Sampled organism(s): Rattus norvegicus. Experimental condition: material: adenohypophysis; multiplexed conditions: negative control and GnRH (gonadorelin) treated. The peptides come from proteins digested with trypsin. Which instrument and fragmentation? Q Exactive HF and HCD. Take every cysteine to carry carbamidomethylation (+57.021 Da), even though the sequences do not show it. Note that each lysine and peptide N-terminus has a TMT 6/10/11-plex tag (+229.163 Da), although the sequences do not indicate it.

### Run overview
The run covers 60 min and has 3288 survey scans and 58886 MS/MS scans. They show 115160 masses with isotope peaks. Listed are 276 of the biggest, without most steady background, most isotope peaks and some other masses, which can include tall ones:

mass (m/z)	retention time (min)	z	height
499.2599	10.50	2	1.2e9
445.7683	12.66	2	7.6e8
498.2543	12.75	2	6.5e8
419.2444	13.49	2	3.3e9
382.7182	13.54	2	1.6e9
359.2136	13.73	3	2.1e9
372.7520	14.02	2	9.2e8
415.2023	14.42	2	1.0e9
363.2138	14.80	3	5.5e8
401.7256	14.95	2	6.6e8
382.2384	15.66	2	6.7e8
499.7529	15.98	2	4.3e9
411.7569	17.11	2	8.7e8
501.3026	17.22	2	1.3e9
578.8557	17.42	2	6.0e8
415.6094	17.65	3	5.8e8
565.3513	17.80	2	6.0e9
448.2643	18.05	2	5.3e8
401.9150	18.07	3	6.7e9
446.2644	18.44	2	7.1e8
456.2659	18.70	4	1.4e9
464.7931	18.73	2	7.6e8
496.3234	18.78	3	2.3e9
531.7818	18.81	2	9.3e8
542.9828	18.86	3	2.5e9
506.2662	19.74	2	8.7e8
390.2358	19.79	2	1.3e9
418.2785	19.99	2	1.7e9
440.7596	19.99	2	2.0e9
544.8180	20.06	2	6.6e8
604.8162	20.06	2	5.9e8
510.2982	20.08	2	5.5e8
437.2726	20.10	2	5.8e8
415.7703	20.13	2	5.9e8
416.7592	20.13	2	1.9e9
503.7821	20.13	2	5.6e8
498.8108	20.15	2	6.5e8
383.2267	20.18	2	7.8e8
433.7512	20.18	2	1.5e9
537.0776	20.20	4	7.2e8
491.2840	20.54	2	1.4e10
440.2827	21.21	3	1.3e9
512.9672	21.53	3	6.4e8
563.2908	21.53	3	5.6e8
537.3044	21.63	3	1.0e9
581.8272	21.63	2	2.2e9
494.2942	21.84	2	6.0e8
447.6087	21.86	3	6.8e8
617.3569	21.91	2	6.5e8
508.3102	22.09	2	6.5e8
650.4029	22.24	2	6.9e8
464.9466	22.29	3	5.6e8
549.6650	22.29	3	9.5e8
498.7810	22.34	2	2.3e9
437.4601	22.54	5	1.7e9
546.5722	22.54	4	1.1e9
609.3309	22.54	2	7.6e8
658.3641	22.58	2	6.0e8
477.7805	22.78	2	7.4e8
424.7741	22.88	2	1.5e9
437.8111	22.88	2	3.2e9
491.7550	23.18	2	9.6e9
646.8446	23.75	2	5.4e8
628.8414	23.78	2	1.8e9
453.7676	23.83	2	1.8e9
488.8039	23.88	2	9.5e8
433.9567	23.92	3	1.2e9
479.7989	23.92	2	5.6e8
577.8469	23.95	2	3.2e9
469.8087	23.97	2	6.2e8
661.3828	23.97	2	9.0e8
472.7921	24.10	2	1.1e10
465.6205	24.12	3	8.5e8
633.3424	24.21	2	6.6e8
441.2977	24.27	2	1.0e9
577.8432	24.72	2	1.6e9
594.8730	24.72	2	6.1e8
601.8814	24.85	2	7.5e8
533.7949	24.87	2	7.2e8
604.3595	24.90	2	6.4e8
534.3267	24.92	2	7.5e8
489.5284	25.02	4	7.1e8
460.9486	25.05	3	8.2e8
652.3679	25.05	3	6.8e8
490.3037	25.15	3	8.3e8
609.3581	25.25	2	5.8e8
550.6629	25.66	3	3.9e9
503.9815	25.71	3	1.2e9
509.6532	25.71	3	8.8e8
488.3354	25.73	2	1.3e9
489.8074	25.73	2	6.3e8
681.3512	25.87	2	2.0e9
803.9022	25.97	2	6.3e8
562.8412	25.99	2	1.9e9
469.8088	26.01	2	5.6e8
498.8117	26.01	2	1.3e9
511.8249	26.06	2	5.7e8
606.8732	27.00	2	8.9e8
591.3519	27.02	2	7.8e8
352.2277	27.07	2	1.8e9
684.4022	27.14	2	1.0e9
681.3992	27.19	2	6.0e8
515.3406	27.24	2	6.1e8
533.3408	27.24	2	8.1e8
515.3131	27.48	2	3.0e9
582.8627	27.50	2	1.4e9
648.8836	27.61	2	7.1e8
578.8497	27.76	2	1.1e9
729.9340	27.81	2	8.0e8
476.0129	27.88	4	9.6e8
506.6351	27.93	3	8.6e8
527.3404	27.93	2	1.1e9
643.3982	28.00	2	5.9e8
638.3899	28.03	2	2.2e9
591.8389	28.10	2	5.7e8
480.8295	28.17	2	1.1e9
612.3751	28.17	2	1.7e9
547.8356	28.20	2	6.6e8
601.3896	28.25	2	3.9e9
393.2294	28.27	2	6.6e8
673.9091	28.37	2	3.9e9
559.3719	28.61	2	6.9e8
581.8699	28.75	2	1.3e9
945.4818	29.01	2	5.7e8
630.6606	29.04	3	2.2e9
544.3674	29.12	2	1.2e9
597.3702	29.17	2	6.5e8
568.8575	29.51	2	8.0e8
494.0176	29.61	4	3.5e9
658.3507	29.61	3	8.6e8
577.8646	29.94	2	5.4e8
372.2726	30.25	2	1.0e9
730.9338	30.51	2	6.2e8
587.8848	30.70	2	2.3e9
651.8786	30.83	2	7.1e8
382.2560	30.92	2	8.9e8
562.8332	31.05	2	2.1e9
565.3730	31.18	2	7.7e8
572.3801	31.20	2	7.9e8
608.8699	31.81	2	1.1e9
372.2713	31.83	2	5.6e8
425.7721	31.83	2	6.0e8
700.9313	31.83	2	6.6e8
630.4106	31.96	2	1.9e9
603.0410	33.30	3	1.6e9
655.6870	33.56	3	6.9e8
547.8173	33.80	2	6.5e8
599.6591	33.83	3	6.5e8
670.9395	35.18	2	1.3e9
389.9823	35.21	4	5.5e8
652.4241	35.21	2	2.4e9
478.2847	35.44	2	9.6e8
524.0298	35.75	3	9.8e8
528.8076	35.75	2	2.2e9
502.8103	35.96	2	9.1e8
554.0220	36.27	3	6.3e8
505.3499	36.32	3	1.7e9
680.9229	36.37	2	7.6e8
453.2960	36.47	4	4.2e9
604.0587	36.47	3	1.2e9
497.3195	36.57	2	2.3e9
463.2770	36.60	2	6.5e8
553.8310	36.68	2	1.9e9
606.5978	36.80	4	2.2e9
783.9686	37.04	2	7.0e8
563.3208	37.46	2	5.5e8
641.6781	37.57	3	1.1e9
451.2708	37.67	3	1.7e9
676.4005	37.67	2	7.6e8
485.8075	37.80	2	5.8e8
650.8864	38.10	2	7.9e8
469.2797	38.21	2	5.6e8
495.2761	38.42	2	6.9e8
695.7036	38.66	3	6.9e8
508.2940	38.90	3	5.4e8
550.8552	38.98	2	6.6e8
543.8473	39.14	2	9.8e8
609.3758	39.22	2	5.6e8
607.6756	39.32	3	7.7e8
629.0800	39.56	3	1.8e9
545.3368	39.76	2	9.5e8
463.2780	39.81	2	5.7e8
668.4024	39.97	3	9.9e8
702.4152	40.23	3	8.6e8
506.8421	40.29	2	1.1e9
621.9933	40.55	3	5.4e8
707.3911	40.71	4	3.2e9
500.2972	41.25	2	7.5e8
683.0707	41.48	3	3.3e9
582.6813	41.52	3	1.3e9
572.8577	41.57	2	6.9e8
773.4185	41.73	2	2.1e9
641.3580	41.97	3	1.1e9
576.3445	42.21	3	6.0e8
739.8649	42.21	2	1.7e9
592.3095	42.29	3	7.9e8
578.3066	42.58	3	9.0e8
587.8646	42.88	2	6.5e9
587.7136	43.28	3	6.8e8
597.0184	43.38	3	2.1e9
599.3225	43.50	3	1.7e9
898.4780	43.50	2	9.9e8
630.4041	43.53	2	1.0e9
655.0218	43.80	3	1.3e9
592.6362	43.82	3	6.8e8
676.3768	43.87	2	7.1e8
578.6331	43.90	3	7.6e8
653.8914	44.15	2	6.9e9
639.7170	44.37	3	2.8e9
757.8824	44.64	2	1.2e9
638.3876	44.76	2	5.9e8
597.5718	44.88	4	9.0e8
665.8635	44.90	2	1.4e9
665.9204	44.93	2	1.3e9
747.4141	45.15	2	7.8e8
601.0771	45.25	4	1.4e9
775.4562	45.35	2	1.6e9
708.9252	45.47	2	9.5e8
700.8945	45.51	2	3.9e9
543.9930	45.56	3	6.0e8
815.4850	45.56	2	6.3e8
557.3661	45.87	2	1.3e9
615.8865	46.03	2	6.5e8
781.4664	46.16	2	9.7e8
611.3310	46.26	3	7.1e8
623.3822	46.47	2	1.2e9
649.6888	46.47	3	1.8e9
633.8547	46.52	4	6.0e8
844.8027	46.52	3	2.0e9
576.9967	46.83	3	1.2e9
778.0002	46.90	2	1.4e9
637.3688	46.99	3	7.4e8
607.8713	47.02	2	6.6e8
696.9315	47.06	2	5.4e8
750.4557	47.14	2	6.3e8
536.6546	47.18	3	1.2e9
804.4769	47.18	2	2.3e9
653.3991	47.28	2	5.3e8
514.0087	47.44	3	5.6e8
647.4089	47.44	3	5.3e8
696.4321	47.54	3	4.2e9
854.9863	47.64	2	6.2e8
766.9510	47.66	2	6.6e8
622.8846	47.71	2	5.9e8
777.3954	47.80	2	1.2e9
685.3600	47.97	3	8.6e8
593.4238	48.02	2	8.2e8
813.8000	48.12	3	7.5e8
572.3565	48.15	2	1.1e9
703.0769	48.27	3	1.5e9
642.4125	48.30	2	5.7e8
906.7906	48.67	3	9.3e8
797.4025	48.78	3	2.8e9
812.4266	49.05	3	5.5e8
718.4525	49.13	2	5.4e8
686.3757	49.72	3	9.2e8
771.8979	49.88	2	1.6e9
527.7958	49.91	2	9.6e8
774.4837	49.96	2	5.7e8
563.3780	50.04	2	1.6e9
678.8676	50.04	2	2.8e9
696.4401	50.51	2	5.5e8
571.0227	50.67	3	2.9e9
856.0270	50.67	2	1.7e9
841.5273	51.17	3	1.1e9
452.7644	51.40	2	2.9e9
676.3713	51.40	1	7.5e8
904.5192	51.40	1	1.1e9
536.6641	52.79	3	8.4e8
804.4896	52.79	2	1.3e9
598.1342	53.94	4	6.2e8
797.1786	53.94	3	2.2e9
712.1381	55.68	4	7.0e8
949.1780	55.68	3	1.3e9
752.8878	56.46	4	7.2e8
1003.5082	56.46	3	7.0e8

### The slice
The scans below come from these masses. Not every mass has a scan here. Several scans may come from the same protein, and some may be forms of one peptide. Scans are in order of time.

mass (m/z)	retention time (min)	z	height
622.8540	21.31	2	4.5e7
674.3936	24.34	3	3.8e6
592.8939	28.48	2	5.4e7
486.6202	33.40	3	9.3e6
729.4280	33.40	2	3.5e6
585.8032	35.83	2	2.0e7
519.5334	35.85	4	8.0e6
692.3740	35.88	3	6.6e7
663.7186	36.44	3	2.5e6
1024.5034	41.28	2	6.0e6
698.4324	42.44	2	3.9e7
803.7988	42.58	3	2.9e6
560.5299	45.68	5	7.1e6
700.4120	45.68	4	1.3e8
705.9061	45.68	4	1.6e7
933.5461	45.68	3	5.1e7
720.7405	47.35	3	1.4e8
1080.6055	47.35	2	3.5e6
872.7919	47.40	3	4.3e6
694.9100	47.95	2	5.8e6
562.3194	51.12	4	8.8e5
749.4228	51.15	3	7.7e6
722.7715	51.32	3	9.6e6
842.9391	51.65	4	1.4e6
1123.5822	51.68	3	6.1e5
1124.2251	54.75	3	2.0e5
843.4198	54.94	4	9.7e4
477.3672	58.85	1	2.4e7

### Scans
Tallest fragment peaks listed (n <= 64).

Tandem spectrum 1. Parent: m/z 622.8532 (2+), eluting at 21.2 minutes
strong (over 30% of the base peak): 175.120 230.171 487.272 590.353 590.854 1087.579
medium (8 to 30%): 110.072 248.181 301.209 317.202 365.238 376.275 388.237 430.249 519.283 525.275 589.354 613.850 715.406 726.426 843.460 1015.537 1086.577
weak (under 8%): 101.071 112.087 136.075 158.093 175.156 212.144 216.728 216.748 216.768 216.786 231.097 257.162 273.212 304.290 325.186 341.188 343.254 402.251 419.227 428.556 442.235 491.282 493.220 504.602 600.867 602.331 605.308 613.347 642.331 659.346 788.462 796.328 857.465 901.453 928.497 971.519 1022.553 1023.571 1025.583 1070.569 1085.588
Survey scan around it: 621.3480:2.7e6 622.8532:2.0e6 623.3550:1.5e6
Leading candidate: SAMPVQQVR (0.99)
Explained peaks: {"230.171": "cleaved tag", "175.120": "y1", "519.283": "b3", "613.850": "parent-H2O^2", "726.426": "y6", "715.406": "b5", "388.237": "b2", "317.202": "b1", "843.460": "b6", "928.497": "y8", "971.519": "b7", "857.465": "y7", "402.251": "y3", "101.071": "Q immonium", "491.282": "a3", "1070.569": "b8", "158.093": "y1-NH3", "112.087": "R-NH3 immonium", "257.162": "y2-NH3", "325.186": "int PVQ"}

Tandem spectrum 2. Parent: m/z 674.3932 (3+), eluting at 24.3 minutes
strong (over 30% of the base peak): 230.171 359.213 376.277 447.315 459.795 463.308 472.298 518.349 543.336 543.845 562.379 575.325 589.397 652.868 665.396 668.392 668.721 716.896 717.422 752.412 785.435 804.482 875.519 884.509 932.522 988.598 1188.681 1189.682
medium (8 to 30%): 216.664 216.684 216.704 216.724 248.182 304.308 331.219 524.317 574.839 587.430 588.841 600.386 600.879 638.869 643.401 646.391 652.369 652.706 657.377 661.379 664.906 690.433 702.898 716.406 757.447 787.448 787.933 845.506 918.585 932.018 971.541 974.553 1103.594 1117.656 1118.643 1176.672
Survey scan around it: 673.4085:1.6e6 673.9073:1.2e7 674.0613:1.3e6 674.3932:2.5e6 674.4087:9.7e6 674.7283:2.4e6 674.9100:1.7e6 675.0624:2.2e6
Leading candidate: KLW[+31.9898]EEQQAAAK (0.90)
Explained peaks: {"230.171": "cleaved tag", "668.721": "parent-NH3^3", "376.277": "y1", "518.349": "y3", "716.896": "b7^2", "668.392": "parent-H2O^3", "752.412": "b8^2", "447.315": "y2", "459.795": "b3^2", "652.868": "b6^2", "588.841": "b5^2", "524.317": "b4^2", "787.933": "b9^2", "1103.594": "y8", "918.585": "b3", "974.553": "y7", "587.430": "b1", "845.506": "y6", "1176.672": "b5"}

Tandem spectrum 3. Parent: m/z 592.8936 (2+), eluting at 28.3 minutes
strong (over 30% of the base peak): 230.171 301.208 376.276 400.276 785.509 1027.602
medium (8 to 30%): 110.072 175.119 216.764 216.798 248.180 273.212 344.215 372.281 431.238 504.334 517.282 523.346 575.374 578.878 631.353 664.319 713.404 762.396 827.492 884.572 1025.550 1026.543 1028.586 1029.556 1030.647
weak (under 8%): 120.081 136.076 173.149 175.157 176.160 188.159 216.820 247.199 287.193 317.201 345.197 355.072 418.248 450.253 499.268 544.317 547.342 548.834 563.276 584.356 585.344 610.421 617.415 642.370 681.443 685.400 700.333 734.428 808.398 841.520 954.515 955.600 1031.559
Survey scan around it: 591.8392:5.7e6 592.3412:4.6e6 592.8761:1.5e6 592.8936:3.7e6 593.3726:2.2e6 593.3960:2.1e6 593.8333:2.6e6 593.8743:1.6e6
Leading candidate: GLAPLQK (0.35)
Explained peaks: {"230.171": "cleaved tag", "785.509": "y5", "400.276": "b2", "376.276": "y1", "372.281": "a2", "504.334": "y2", "287.193": "b1", "681.443": "b5", "617.415": "y3"}
Apparently also in the isolation window: GETPVNSTMSIGQAR, charge 3, m/z 592.98; its peaks: y1 175.119, y4 431.238, b3 517.282, y5 544.317, y6 631.353, b5 713.404, y7 762.396

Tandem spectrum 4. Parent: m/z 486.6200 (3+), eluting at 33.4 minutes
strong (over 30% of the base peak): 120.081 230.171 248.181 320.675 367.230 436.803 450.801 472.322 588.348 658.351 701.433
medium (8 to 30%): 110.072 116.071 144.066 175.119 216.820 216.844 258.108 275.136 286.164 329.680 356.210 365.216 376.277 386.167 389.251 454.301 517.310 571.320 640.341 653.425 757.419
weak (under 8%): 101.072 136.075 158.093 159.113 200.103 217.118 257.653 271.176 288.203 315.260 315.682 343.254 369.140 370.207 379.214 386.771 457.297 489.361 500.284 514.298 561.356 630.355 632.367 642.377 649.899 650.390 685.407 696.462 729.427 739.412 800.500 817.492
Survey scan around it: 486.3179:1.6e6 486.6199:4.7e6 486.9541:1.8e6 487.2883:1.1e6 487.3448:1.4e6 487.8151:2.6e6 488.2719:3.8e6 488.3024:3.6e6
Leading candidate: HFGSVIAQTIR (0.99)
Explained peaks: {"588.348": "y5", "701.433": "y6", "658.351": "b4", "230.171": "cleaved tag", "320.675": "b4-H2O^2", "367.230": "b1", "120.081": "F immonium", "517.310": "y4", "757.419": "b5", "110.072": "H immonium", "175.119": "y1", "329.680": "b4^2", "640.341": "b4-H2O", "286.164": "b3^2", "571.320": "b3", "389.251": "y3", "729.427": "parent^2", "370.207": "b5-H2O^2", "514.298": "b2", "739.412": "b5-H2O", "379.214": "b5^2", "500.284": "y4-NH3", "101.072": "Q immonium", "630.355": "a4", "800.500": "y7", "200.103": "int AQ", "288.203": "y2", "257.653": "b2^2", "271.176": "y2-NH3", "158.093": "y1-NH3"}

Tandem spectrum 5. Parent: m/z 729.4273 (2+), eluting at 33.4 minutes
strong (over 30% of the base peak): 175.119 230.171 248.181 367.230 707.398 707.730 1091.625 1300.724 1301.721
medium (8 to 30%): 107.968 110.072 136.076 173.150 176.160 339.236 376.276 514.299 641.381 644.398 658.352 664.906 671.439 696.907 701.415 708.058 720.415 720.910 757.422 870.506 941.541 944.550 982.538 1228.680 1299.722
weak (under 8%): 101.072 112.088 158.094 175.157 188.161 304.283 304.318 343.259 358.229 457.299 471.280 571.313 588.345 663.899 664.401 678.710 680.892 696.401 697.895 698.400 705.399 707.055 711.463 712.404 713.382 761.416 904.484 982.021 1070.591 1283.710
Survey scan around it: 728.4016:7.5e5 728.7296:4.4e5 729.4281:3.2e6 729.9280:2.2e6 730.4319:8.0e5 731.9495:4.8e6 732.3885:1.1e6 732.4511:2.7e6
The same neutral mass as scan 4, in a different charge state and at about the same time. Recurring here: that scan's b1, b2, b3, b4, b5, y1 and y5.
Leading candidate: HFGSVIAQTIR (0.99)
Explained peaks: {"230.171": "cleaved tag", "1091.625": "y10", "175.119": "y1", "367.230": "b1", "110.072": "H immonium", "944.550": "y9", "514.299": "b2", "339.236": "a1", "720.910": "parent-NH3^2", "720.415": "parent-H2O^2", "757.422": "b5", "870.506": "b6", "658.352": "b4", "941.541": "b7", "112.088": "R-NH3 immonium", "101.072": "Q immonium", "571.313": "b3", "588.345": "y5", "471.280": "b7^2", "158.094": "y1-NH3"}

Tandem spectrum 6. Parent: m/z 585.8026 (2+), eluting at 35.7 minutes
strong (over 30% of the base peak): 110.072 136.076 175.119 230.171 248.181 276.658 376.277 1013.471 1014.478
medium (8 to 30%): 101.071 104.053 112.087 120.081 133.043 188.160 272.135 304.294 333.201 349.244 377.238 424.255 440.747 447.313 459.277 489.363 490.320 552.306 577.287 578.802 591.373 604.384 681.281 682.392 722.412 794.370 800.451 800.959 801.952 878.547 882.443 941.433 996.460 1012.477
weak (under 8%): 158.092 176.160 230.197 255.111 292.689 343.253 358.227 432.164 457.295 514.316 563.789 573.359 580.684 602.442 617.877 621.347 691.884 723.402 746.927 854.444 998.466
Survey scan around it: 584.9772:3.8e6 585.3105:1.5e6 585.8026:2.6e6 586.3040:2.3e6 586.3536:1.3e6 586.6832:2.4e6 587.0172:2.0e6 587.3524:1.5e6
Leading candidate: FLTMCNR (0.99)
Explained peaks: {"230.171": "cleaved tag", "175.119": "y1", "591.373": "b3", "794.370": "y6", "377.238": "b1", "722.412": "b4", "120.081": "F immonium", "133.043": "C(cam) immonium", "112.087": "R-NH3 immonium", "577.287": "parent-NH3^2", "349.244": "a1", "681.281": "y5", "104.053": "M immonium", "490.320": "b2", "272.135": "y2-NH3", "882.443": "b5", "158.092": "y1-NH3", "573.359": "b3-H2O", "432.164": "y3-NH3", "854.444": "a5"}

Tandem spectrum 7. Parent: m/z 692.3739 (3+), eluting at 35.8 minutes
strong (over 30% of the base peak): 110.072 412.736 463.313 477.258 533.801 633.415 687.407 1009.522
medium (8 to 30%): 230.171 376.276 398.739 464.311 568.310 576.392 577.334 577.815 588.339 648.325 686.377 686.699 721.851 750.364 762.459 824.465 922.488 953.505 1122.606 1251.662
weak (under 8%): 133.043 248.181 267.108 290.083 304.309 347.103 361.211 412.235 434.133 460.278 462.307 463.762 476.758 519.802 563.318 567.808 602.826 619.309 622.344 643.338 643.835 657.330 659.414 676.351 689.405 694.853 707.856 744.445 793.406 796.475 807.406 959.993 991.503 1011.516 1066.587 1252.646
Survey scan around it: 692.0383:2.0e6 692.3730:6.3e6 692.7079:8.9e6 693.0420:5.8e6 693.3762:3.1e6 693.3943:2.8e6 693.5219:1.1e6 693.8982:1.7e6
Leading candidate: MVQVHELSCEGISK (0.99)
Explained peaks: {"477.258": "b6^2", "633.415": "y4", "110.072": "H immonium", "463.313": "y2", "687.407": "b4", "412.736": "b5^2", "1009.522": "y7", "533.801": "b7^2", "588.339": "b3", "762.459": "y5", "922.488": "y6", "1122.606": "y8", "376.276": "y1", "750.364": "b11^2", "230.171": "cleaved tag", "568.310": "b8-H2O^2", "576.392": "y3", "824.465": "b5", "686.377": "parent-H2O^3", "1251.662": "y9", "721.851": "b10^2", "648.325": "b9-H2O^2", "686.699": "parent-NH3^3", "953.505": "b6", "659.414": "a4", "657.330": "b9^2", "694.853": "y10^2", "991.503": "y7-H2O", "361.211": "b1", "267.108": "int HE", "460.278": "b2", "347.103": "int CEG", "796.475": "a5", "744.445": "y5-H2O", "1066.587": "b7", "290.083": "int CE", "434.133": "int SCEG", "133.043": "C(cam) immonium"}

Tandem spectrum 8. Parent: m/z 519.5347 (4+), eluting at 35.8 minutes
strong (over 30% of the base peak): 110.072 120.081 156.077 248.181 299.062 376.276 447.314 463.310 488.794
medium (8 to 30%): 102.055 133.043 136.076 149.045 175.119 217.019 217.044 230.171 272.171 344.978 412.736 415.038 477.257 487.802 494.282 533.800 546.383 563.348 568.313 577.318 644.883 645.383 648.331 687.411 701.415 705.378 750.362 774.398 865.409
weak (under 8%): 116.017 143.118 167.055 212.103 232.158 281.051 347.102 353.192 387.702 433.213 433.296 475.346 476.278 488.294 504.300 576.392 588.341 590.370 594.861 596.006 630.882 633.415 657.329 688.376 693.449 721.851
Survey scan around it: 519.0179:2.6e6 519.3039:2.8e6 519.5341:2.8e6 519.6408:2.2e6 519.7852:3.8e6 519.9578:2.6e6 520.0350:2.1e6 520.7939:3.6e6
Same neutral mass as scan 7, in a different charge state and at about the same time. Shared peaks include that scan's b7^2, b9^2, b10^2, b11^2, y1, y2, y3 and y4.
Leading candidate: MVQVHELSCEGISK (0.99)
Explained peaks: {"463.310": "y2", "376.276": "y1", "110.072": "H immonium", "477.257": "b6^2", "230.171": "cleaved tag", "568.313": "b8-H2O^2", "750.362": "b11^2", "533.800": "b7^2", "102.055": "E immonium", "133.043": "C(cam) immonium", "687.411": "b4", "577.318": "b8^2", "412.736": "b5^2", "648.331": "b9-H2O^2", "633.415": "y4", "576.392": "y3", "657.329": "b9^2", "588.341": "b3", "721.851": "b10^2", "232.158": "y2^2", "347.102": "int CEG"}
Apparently also in the isolation window: TYPNCFVAK, charge 3, m/z 519.96; its peaks: y2 447.314, b2 494.282, y3 546.383, y4 693.449, b4 705.378, b5 865.409

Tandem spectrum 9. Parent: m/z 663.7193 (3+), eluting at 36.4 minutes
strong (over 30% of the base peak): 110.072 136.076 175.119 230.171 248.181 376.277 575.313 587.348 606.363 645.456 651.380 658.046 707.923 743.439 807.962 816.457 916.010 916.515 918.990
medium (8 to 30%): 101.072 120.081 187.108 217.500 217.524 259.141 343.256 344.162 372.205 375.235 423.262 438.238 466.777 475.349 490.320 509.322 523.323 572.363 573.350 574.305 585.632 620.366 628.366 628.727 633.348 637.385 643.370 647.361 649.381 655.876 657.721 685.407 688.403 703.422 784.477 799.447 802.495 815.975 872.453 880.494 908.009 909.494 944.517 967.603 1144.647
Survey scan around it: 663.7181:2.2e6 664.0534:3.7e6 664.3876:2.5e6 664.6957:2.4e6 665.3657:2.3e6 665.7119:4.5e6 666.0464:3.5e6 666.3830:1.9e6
Leading candidate: EKESLQQLAEVTR (0.99)
Explained peaks: {"230.171": "cleaved tag", "175.119": "y1", "651.380": "b7^2", "587.348": "b6^2", "658.046": "parent-NH3^3", "807.962": "b10^2", "707.923": "b8^2", "575.313": "y5", "743.439": "b9^2", "816.457": "y7", "466.777": "b4^2", "688.403": "y6", "101.072": "Q immonium", "375.235": "y3", "523.323": "b5^2", "944.517": "y8", "423.262": "b3^2", "657.721": "parent-H2O^3", "908.009": "b12^2", "259.141": "y2-NH3", "799.447": "y7-NH3", "815.975": "y12^2", "1144.647": "y10"}

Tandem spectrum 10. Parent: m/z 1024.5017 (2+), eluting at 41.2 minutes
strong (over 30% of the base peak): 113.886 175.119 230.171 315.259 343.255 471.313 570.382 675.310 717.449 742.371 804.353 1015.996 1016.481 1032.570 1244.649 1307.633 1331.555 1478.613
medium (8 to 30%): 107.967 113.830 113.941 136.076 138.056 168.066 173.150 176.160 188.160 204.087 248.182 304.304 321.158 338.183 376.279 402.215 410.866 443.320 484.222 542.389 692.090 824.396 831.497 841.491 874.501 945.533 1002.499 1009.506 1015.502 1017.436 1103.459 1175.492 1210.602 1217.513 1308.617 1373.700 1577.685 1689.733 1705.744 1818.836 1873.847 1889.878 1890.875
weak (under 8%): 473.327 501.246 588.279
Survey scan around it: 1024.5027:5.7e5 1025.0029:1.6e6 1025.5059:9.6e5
Leading candidate: LQVFNNSPDESSYYR (0.99)
Explained peaks: {"230.171": "cleaved tag", "471.313": "b2", "804.353": "y6", "1015.996": "parent-NH3^2", "343.255": "b1", "570.382": "b3", "175.119": "y1", "1478.613": "y12", "717.449": "b4", "675.310": "y5", "1244.649": "b9", "1032.570": "b7", "315.259": "a1", "1331.555": "y11", "1705.744": "y14", "136.076": "Y immonium", "1577.685": "y13", "831.497": "b5", "542.389": "a3", "321.158": "y2-NH3", "1015.502": "parent-H2O^2", "945.533": "b6", "1103.459": "y9", "1217.513": "y10", "443.320": "a2", "1373.700": "b10", "338.183": "y2", "484.222": "y3-NH3", "588.279": "y4", "501.246": "y3"}

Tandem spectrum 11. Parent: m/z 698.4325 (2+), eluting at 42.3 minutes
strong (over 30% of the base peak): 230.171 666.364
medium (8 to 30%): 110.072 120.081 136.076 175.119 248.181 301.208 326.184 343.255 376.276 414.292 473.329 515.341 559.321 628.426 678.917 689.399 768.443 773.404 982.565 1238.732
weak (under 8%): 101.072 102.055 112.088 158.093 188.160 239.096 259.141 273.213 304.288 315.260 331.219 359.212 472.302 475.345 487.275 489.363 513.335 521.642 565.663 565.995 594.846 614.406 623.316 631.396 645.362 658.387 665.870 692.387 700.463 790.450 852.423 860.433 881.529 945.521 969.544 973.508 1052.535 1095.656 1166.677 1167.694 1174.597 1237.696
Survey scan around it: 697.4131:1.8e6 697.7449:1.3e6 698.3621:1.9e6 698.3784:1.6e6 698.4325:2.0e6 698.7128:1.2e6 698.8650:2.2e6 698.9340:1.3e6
Leading candidate: ALTRFMAK (0.70); ALTLAPGLSPAR (0.15)
The evidence is split between these peptides.
Explained peaks, taking the likeliest candidate: {"230.171": "cleaved tag", "376.276": "y1", "301.208": "b1", "515.341": "b3", "982.565": "y6", "120.081": "F immonium", "414.292": "b2", "1095.656": "y7", "273.213": "a1", "881.529": "y5", "112.088": "R-NH3 immonium"}

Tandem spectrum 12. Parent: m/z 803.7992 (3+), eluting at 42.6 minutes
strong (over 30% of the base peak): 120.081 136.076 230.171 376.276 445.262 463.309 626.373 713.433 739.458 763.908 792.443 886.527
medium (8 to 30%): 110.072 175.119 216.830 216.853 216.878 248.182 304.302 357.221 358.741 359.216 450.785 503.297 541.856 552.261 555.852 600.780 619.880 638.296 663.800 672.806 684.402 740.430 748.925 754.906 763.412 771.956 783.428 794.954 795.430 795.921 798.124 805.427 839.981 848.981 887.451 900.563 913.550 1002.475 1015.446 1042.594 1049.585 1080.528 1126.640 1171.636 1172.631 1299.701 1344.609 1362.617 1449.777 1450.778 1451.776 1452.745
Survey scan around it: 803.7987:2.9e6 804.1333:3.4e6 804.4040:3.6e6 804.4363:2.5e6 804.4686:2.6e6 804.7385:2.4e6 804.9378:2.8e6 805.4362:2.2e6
Leading candidate: EKPSPIQEESIPIALSGR (0.99)
Explained peaks: {"713.433": "y7", "792.443": "b10^2", "230.171": "cleaved tag", "555.852": "b6^2", "619.880": "b7^2", "798.124": "parent-NH3^3", "748.925": "b9^2", "175.119": "y1", "783.428": "b10-H2O^2", "839.981": "b11-H2O^2", "684.402": "b8^2", "913.550": "y9", "1042.594": "y10", "848.981": "b11^2", "450.785": "b4^2", "1299.701": "y12", "503.297": "y5", "359.216": "b1", "1172.631": "y11 iso1", "357.221": "y7^2", "1171.636": "y11", "900.563": "b4", "358.741": "b2^2"}

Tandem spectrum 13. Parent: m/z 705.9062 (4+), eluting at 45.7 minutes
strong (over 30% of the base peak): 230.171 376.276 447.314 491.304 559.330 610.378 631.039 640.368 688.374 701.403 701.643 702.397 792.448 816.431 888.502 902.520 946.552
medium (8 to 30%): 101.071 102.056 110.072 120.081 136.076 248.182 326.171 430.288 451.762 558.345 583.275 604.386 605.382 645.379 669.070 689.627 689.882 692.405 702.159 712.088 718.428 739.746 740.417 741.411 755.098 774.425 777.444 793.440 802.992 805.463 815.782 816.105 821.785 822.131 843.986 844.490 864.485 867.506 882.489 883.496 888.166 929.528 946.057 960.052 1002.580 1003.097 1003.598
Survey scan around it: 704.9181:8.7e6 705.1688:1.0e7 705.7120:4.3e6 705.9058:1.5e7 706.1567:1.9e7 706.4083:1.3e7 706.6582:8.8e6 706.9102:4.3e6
Leading candidate: unidentified

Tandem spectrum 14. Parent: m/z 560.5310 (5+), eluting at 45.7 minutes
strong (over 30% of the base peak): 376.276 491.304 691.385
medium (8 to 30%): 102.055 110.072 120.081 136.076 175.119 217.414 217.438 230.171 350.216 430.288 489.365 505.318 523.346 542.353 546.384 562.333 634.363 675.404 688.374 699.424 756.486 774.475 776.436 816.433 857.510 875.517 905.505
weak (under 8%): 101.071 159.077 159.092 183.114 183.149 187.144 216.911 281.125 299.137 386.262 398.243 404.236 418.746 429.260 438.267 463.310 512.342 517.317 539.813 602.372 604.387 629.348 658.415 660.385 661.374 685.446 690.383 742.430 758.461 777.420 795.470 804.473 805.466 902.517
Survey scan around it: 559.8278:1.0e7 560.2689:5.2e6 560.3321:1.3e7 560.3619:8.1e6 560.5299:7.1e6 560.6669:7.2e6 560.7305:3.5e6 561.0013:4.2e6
Leading candidate: SIEEQLGTEIKPIPSNIDK (0.90)
Explained peaks: {"376.276": "y1", "491.304": "y2", "230.171": "cleaved tag", "816.433": "b5", "430.288": "b2", "102.055": "E immonium", "688.374": "b4", "902.517": "y6", "604.387": "y3", "101.071": "Q immonium", "299.137": "int PSN", "805.466": "y5", "281.125": "int PSN-H2O"}

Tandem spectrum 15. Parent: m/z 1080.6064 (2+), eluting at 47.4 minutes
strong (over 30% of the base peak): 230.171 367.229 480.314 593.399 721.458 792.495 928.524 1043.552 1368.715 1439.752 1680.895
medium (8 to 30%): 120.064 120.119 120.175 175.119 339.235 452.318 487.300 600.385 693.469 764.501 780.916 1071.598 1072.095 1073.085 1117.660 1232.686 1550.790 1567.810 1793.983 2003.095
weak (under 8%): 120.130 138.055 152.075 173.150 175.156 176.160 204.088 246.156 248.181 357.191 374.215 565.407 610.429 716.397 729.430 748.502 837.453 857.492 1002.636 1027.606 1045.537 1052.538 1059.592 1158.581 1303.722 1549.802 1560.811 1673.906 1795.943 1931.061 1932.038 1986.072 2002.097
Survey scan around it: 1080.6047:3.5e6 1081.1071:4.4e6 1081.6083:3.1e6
Leading candidate: HLLQAPLDDAQEILQAR (0.99)
Explained peaks: {"367.229": "b1", "480.314": "b2", "721.458": "b4", "792.495": "b5", "1368.715": "y12", "593.399": "b3", "230.171": "cleaved tag", "928.524": "y8", "1043.552": "y9", "1439.752": "y13", "1680.895": "y15", "1072.095": "parent-NH3^2", "175.119": "y1", "1567.810": "y14", "1117.660": "b8", "1793.983": "y16", "1232.686": "b9", "600.385": "y5", "339.235": "a1", "780.916": "b12^2", "1550.790": "y14-NH3", "452.318": "a2", "764.501": "a5", "1071.598": "parent-H2O^2", "487.300": "y4", "374.215": "y3", "246.156": "y2", "1158.581": "y10", "716.397": "b11^2", "1549.802": "y14-H2O", "565.407": "a3", "837.453": "b13^2", "857.492": "y7", "1002.636": "b7", "729.430": "y6", "1673.906": "b13", "357.191": "y3-NH3", "1303.722": "b10"}

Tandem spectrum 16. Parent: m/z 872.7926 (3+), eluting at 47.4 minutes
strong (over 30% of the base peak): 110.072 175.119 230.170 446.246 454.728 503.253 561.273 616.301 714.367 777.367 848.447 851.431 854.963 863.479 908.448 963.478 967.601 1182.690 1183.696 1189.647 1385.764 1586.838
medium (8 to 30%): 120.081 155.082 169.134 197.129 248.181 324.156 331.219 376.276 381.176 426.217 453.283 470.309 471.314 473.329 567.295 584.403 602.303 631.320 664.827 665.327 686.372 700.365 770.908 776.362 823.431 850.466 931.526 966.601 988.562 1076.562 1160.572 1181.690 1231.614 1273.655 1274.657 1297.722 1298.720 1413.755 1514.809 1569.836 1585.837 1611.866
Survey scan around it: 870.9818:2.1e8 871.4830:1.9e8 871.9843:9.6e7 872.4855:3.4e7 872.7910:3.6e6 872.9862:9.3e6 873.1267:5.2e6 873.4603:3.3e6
Leading candidate: SYSFHGPPEPVLLDSSSILADR (0.99)
Explained peaks: {"175.119": "y1", "714.367": "b4", "616.301": "b9^2", "851.431": "b5", "230.170": "cleaved tag", "454.728": "b6^2", "908.448": "b6", "1385.764": "y13", "854.963": "y16^2", "110.072": "H immonium", "963.478": "y9", "848.447": "y8", "503.253": "b7^2", "1189.647": "y11", "1076.562": "y10", "324.156": "int PPE", "770.908": "b12^2", "120.081": "F immonium", "426.217": "b5^2", "155.082": "int GP", "567.295": "b3", "197.129": "int PV", "1611.866": "y15", "823.431": "a5", "1514.809": "y14", "169.134": "int PV-CO", "665.327": "b10^2 iso1", "664.827": "b10^2", "686.372": "a4", "381.176": "int GPPE"}

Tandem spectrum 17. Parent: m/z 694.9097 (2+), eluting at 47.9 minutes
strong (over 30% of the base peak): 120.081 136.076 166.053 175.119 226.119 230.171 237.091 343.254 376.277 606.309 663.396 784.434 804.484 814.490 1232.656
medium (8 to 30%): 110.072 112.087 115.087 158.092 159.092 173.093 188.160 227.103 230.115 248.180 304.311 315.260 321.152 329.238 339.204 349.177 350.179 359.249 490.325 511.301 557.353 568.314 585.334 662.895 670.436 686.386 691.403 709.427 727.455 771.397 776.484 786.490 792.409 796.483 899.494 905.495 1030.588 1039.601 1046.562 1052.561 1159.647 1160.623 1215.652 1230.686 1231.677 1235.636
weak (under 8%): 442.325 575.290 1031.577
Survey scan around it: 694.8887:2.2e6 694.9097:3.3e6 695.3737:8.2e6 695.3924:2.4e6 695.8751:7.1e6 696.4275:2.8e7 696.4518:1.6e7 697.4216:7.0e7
Leading candidate: LFSNIPELAR (0.99)
Explained peaks: {"230.171": "cleaved tag", "175.119": "y1", "120.081": "F immonium", "343.254": "b1", "804.484": "b5", "1046.562": "y9", "691.403": "b4", "315.260": "a1", "686.386": "parent-NH3^2", "158.092": "y1-NH3", "585.334": "y5", "899.494": "y8", "1030.588": "b7", "112.087": "R-NH3 immonium", "490.325": "b2", "776.484": "a5", "568.314": "y5-NH3"}

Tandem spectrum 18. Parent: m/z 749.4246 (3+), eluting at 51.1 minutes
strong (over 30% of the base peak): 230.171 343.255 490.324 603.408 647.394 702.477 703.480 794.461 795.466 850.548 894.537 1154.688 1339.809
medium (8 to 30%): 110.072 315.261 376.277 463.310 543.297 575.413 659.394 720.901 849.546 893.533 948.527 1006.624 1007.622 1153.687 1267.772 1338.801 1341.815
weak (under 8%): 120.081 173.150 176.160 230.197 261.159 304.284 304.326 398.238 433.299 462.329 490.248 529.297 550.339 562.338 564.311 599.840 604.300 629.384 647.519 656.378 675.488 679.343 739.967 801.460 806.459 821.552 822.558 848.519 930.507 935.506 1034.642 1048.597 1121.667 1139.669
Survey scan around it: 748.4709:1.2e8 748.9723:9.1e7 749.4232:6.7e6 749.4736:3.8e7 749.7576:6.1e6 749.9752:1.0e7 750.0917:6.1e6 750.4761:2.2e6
Leading candidate: VEELTFHLLEFPEGK (0.90)
Explained peaks: {"230.171": "cleaved tag", "659.394": "y4", "543.297": "b7^2", "110.072": "H immonium", "376.277": "y1", "720.901": "b10^2", "948.527": "b6", "806.459": "y5", "120.081": "F immonium", "599.840": "b8^2", "656.378": "b9^2", "433.299": "y2", "935.506": "y6", "1048.597": "y7", "801.460": "b5", "930.507": "b6-H2O", "562.338": "y3"}
Apparently also in the isolation window: LFIVFPSSK, charge 2, m/z 748.47; its peaks: y2 463.310, b2 490.324, y3 550.339, b3 603.408, y4 647.394, b4 702.477, y5 794.461, b5 849.546, y6 893.533, y8 1153.687

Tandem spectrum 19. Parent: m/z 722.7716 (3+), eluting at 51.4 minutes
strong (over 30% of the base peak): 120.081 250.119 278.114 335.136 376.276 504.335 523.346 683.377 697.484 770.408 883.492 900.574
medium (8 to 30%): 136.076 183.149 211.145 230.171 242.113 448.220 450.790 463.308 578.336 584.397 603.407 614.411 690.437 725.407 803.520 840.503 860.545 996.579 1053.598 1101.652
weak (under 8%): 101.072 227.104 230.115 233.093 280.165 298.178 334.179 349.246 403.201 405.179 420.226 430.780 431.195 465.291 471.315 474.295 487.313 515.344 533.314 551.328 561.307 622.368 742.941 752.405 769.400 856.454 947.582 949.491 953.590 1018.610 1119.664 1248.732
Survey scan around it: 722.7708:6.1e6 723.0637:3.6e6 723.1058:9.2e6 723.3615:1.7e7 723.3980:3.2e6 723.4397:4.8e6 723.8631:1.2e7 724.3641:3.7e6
Leading candidate: QILLYSATFPLSVQK (0.99)
Explained peaks: {"376.276": "y1", "900.574": "y6", "120.081": "F immonium", "697.484": "b4", "504.335": "y2", "136.076": "Y immonium", "690.437": "y4", "860.545": "b5", "584.397": "b3", "1101.652": "b8-H2O", "230.171": "cleaved tag", "603.407": "y3", "450.790": "y6^2", "803.520": "y5", "1119.664": "b8", "471.315": "b2", "947.582": "b6", "280.165": "int PLS-H2O", "298.178": "int PLS", "1248.732": "b9-H2O", "101.072": "Q immonium", "1018.610": "b7", "487.313": "y2-NH3"}

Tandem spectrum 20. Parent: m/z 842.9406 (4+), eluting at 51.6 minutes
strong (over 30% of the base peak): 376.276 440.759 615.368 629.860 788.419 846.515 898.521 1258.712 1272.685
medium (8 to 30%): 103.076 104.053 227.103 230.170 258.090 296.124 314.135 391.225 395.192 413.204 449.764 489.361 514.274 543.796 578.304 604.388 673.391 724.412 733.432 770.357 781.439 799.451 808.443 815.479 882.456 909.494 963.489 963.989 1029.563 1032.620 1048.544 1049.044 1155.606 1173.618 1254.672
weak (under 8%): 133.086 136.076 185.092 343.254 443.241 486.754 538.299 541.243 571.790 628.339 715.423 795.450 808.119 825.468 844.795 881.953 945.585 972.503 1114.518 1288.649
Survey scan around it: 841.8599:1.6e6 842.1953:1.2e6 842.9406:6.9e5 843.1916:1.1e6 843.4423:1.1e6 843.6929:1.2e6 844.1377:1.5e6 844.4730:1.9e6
Leading candidate: ICGLDPSSTLGIYFEVVNQHNAPIPQGGR (0.90)
Explained peaks: {"788.419": "b5", "1155.606": "y21^2", "514.274": "y5", "724.412": "y7", "1049.044": "y19^2 iso1", "963.989": "y17^2 iso1", "882.456": "y16^2 iso1", "673.391": "b4", "909.494": "y9", "1048.544": "y19^2", "230.170": "cleaved tag", "963.489": "y17^2", "972.503": "b7", "136.076": "Y immonium", "795.450": "y8", "881.953": "y16^2", "1288.649": "y12", "343.254": "b1"}

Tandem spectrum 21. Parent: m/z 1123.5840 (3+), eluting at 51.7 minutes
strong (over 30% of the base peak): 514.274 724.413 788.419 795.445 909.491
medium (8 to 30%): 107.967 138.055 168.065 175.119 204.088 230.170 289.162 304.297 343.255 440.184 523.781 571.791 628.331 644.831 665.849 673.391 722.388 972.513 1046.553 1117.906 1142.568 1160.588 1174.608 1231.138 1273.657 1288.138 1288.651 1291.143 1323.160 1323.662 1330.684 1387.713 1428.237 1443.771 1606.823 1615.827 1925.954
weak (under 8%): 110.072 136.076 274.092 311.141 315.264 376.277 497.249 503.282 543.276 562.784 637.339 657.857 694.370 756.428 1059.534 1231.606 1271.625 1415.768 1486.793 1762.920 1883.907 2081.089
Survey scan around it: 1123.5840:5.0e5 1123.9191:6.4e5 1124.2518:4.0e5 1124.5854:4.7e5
The same neutral mass as scan 20, at another charge and at about the same time. Shared peaks include that scan's b4, b5, b7, y5, y7, y8, y9 and y12.
Leading candidate: ICGLDPSSTLGIYFEVVNQHNAPIPQGGR (0.99)
Explained peaks: {"788.419": "b5", "514.274": "y5", "724.413": "y7", "909.491": "y9", "795.445": "y8", "1288.651": "y12", "1443.771": "b12", "1046.553": "y10", "1330.684": "b11", "1387.713": "y13", "673.391": "b4", "1323.662": "b22^2 iso1", "1273.657": "b10", "289.162": "y3", "1428.237": "b24^2", "230.170": "cleaved tag", "440.184": "int YFE", "972.513": "b7", "343.255": "b1", "1174.608": "y11", "1160.588": "b9", "1615.827": "y15", "1117.906": "parent-NH3^3", "1291.143": "y24^2", "1142.568": "b9-H2O", "523.781": "y10^2", "1606.823": "b13", "644.831": "y12^2", "175.119": "y1", "1925.954": "y17", "1323.160": "b22^2", "1486.793": "y14", "110.072": "H immonium", "1059.534": "b8", "136.076": "Y immonium", "1762.920": "y16", "543.276": "int PSSTLG", "503.282": "b2", "497.249": "y5-NH3", "311.141": "int YF", "1415.768": "a12", "1271.625": "y12-NH3", "315.264": "a1", "694.370": "y13^2", "2081.089": "b17"}

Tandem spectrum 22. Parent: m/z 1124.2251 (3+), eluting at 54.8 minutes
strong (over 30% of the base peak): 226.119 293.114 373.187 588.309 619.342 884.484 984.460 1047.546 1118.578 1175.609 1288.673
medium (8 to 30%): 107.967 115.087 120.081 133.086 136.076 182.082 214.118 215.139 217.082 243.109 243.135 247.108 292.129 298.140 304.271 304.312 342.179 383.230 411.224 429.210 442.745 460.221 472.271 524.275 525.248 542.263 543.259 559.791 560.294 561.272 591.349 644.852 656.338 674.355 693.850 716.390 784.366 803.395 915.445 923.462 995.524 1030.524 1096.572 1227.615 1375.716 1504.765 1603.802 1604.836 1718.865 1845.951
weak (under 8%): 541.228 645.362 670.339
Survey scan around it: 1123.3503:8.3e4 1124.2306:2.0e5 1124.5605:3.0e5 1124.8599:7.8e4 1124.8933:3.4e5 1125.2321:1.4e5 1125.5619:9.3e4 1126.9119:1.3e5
Leading candidate: NQFPPAYAGISEVNQPAELMPQFSTIEY (0.99)
Explained peaks: {"619.342": "b3", "226.119": "int QP", "884.484": "b6", "1175.609": "b9", "1288.673": "b10", "373.187": "int QFP", "1118.578": "b8", "293.114": "y2-H2O", "984.460": "y8", "1047.546": "b7", "298.140": "int PAE", "411.224": "int PAEL", "525.248": "y4", "136.076": "Y immonium", "460.221": "int PQFS", "472.271": "b2", "1845.951": "b15", "542.263": "int PAELM", "243.135": "int EL", "591.349": "a3", "1504.765": "b12", "716.390": "b4", "243.109": "int NQ", "217.082": "int SE", "215.139": "int TI", "120.081": "F immonium", "1375.716": "b11", "1030.524": "b7-NH3", "292.129": "int YAG", "1603.802": "b13", "182.082": "y1", "342.179": "int FPP", "214.118": "int VN", "429.210": "int PPAY"}

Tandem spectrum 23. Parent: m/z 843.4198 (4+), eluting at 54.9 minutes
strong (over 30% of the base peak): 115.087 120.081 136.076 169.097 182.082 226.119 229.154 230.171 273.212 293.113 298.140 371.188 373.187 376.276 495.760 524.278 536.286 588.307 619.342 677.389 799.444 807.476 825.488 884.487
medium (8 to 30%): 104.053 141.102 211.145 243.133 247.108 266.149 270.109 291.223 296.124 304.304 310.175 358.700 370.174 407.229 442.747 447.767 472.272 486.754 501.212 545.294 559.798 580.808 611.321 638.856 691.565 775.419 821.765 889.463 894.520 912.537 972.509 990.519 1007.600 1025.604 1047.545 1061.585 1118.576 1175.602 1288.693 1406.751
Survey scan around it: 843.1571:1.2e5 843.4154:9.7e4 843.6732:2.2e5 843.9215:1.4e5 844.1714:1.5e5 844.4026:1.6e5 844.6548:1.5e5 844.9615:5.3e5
The same neutral mass as scan 22, in a different charge state and at about the same time. Recurring here: scan 22's b2, b3, b6, b7, b8, b9, b10 and y1.
Leading candidate: NQFPPAYAGISEVNQPAELMPQFSTIEY (0.90)
Explained peaks: {"619.342": "b3", "120.081": "F immonium", "293.113": "y2-H2O", "136.076": "Y immonium", "884.487": "b6", "182.082": "y1", "230.171": "cleaved tag", "373.187": "int QFP", "298.140": "int PAE", "1175.602": "b9", "1047.545": "b7", "104.053": "M immonium", "472.272": "b2", "1288.693": "b10", "266.149": "int PPA", "1118.576": "b8"}

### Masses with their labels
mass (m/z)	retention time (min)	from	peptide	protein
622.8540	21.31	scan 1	SAMPVQQVR	Sec23b
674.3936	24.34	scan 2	KLW[+31.9898]EEQQAAAK	Prkcsh
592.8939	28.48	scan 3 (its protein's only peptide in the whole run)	GLAPLQK (only a guess)	Vinac1, if the peptide is right (rests on one peptide)
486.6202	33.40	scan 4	HFGSVIAQTIR	Faf1
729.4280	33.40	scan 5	HFGSVIAQTIR	Faf1
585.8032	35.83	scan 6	FLTMCNR	Faf1
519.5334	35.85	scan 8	MVQVHELSCEGISK	Sec23b
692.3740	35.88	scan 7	MVQVHELSCEGISK	Sec23b
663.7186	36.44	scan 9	EKESLQQLAEVTR	Prkcsh
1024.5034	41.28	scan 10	LQVFNNSPDESSYYR	Sec23b
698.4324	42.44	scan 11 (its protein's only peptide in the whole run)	ALTRFMAK (uncertain)	Taf8, if the peptide is right (rests on one peptide)
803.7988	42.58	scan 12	EKPSPIQEESIPIALSGR	Ddx6
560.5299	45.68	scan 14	SIEEQLGTEIKPIPSNIDK	Ddx6
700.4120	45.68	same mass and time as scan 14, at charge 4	SIEEQLGTEIKPIPSNIDK	Ddx6
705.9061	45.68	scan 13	not assigned	-
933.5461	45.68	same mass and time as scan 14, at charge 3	SIEEQLGTEIKPIPSNIDK	Ddx6
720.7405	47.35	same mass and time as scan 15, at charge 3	HLLQAPLDDAQEILQAR	Sec23b
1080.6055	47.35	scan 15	HLLQAPLDDAQEILQAR	Sec23b
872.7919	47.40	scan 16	SYSFHGPPEPVLLDSSSILADR	Sec23b
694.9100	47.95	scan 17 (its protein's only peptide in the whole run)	LFSNIPELAR	Plekhg5 (rests on one peptide)
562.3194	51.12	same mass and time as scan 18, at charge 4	VEELTFHLLEFPEGK	Pnpla8
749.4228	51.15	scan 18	VEELTFHLLEFPEGK	Pnpla8
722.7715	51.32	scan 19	QILLYSATFPLSVQK	Ddx6
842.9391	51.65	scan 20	ICGLDPSSTLGIYFEVVNQHNAPIPQGGR	Sec23b
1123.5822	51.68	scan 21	ICGLDPSSTLGIYFEVVNQHNAPIPQGGR	Sec23b
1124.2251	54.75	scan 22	NQFPPAYAGISEVNQPAELMPQFSTIEY	Sec23b
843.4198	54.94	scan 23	NQFPPAYAGISEVNQPAELMPQFSTIEY	Sec23b
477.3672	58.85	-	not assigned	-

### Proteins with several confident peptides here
- Scans 1, 7, 8, 10, 15, 16, 20, 21, 22 and 23: 7 peptides of Protein transport protein SEC23 (Sec23b, A0A8I5ZKS5). These scans cover residues 92-119, 172-185, 209-217, 450-478, 592-606, 627-648 and 685-701 of its 767 residues.
- Scans 2 and 9: 2 peptides of Glucosidase 2 subunit beta (Prkcsh, F7EM53). These scans cover residues 122-134 and 195-205 of its 525 residues.
- Scans 4, 5 and 6: 2 peptides of FAS-associated factor 1 (Faf1, Q924K2). These scans cover residues 423-440 of its 649 residues.
- Scans 12, 14 and 19: 3 peptides of Probable ATP-dependent RNA helicase DDX6 (Ddx6, D3ZD73). These scans cover residues 117-134, 272-286 and 448-466 of its 483 residues.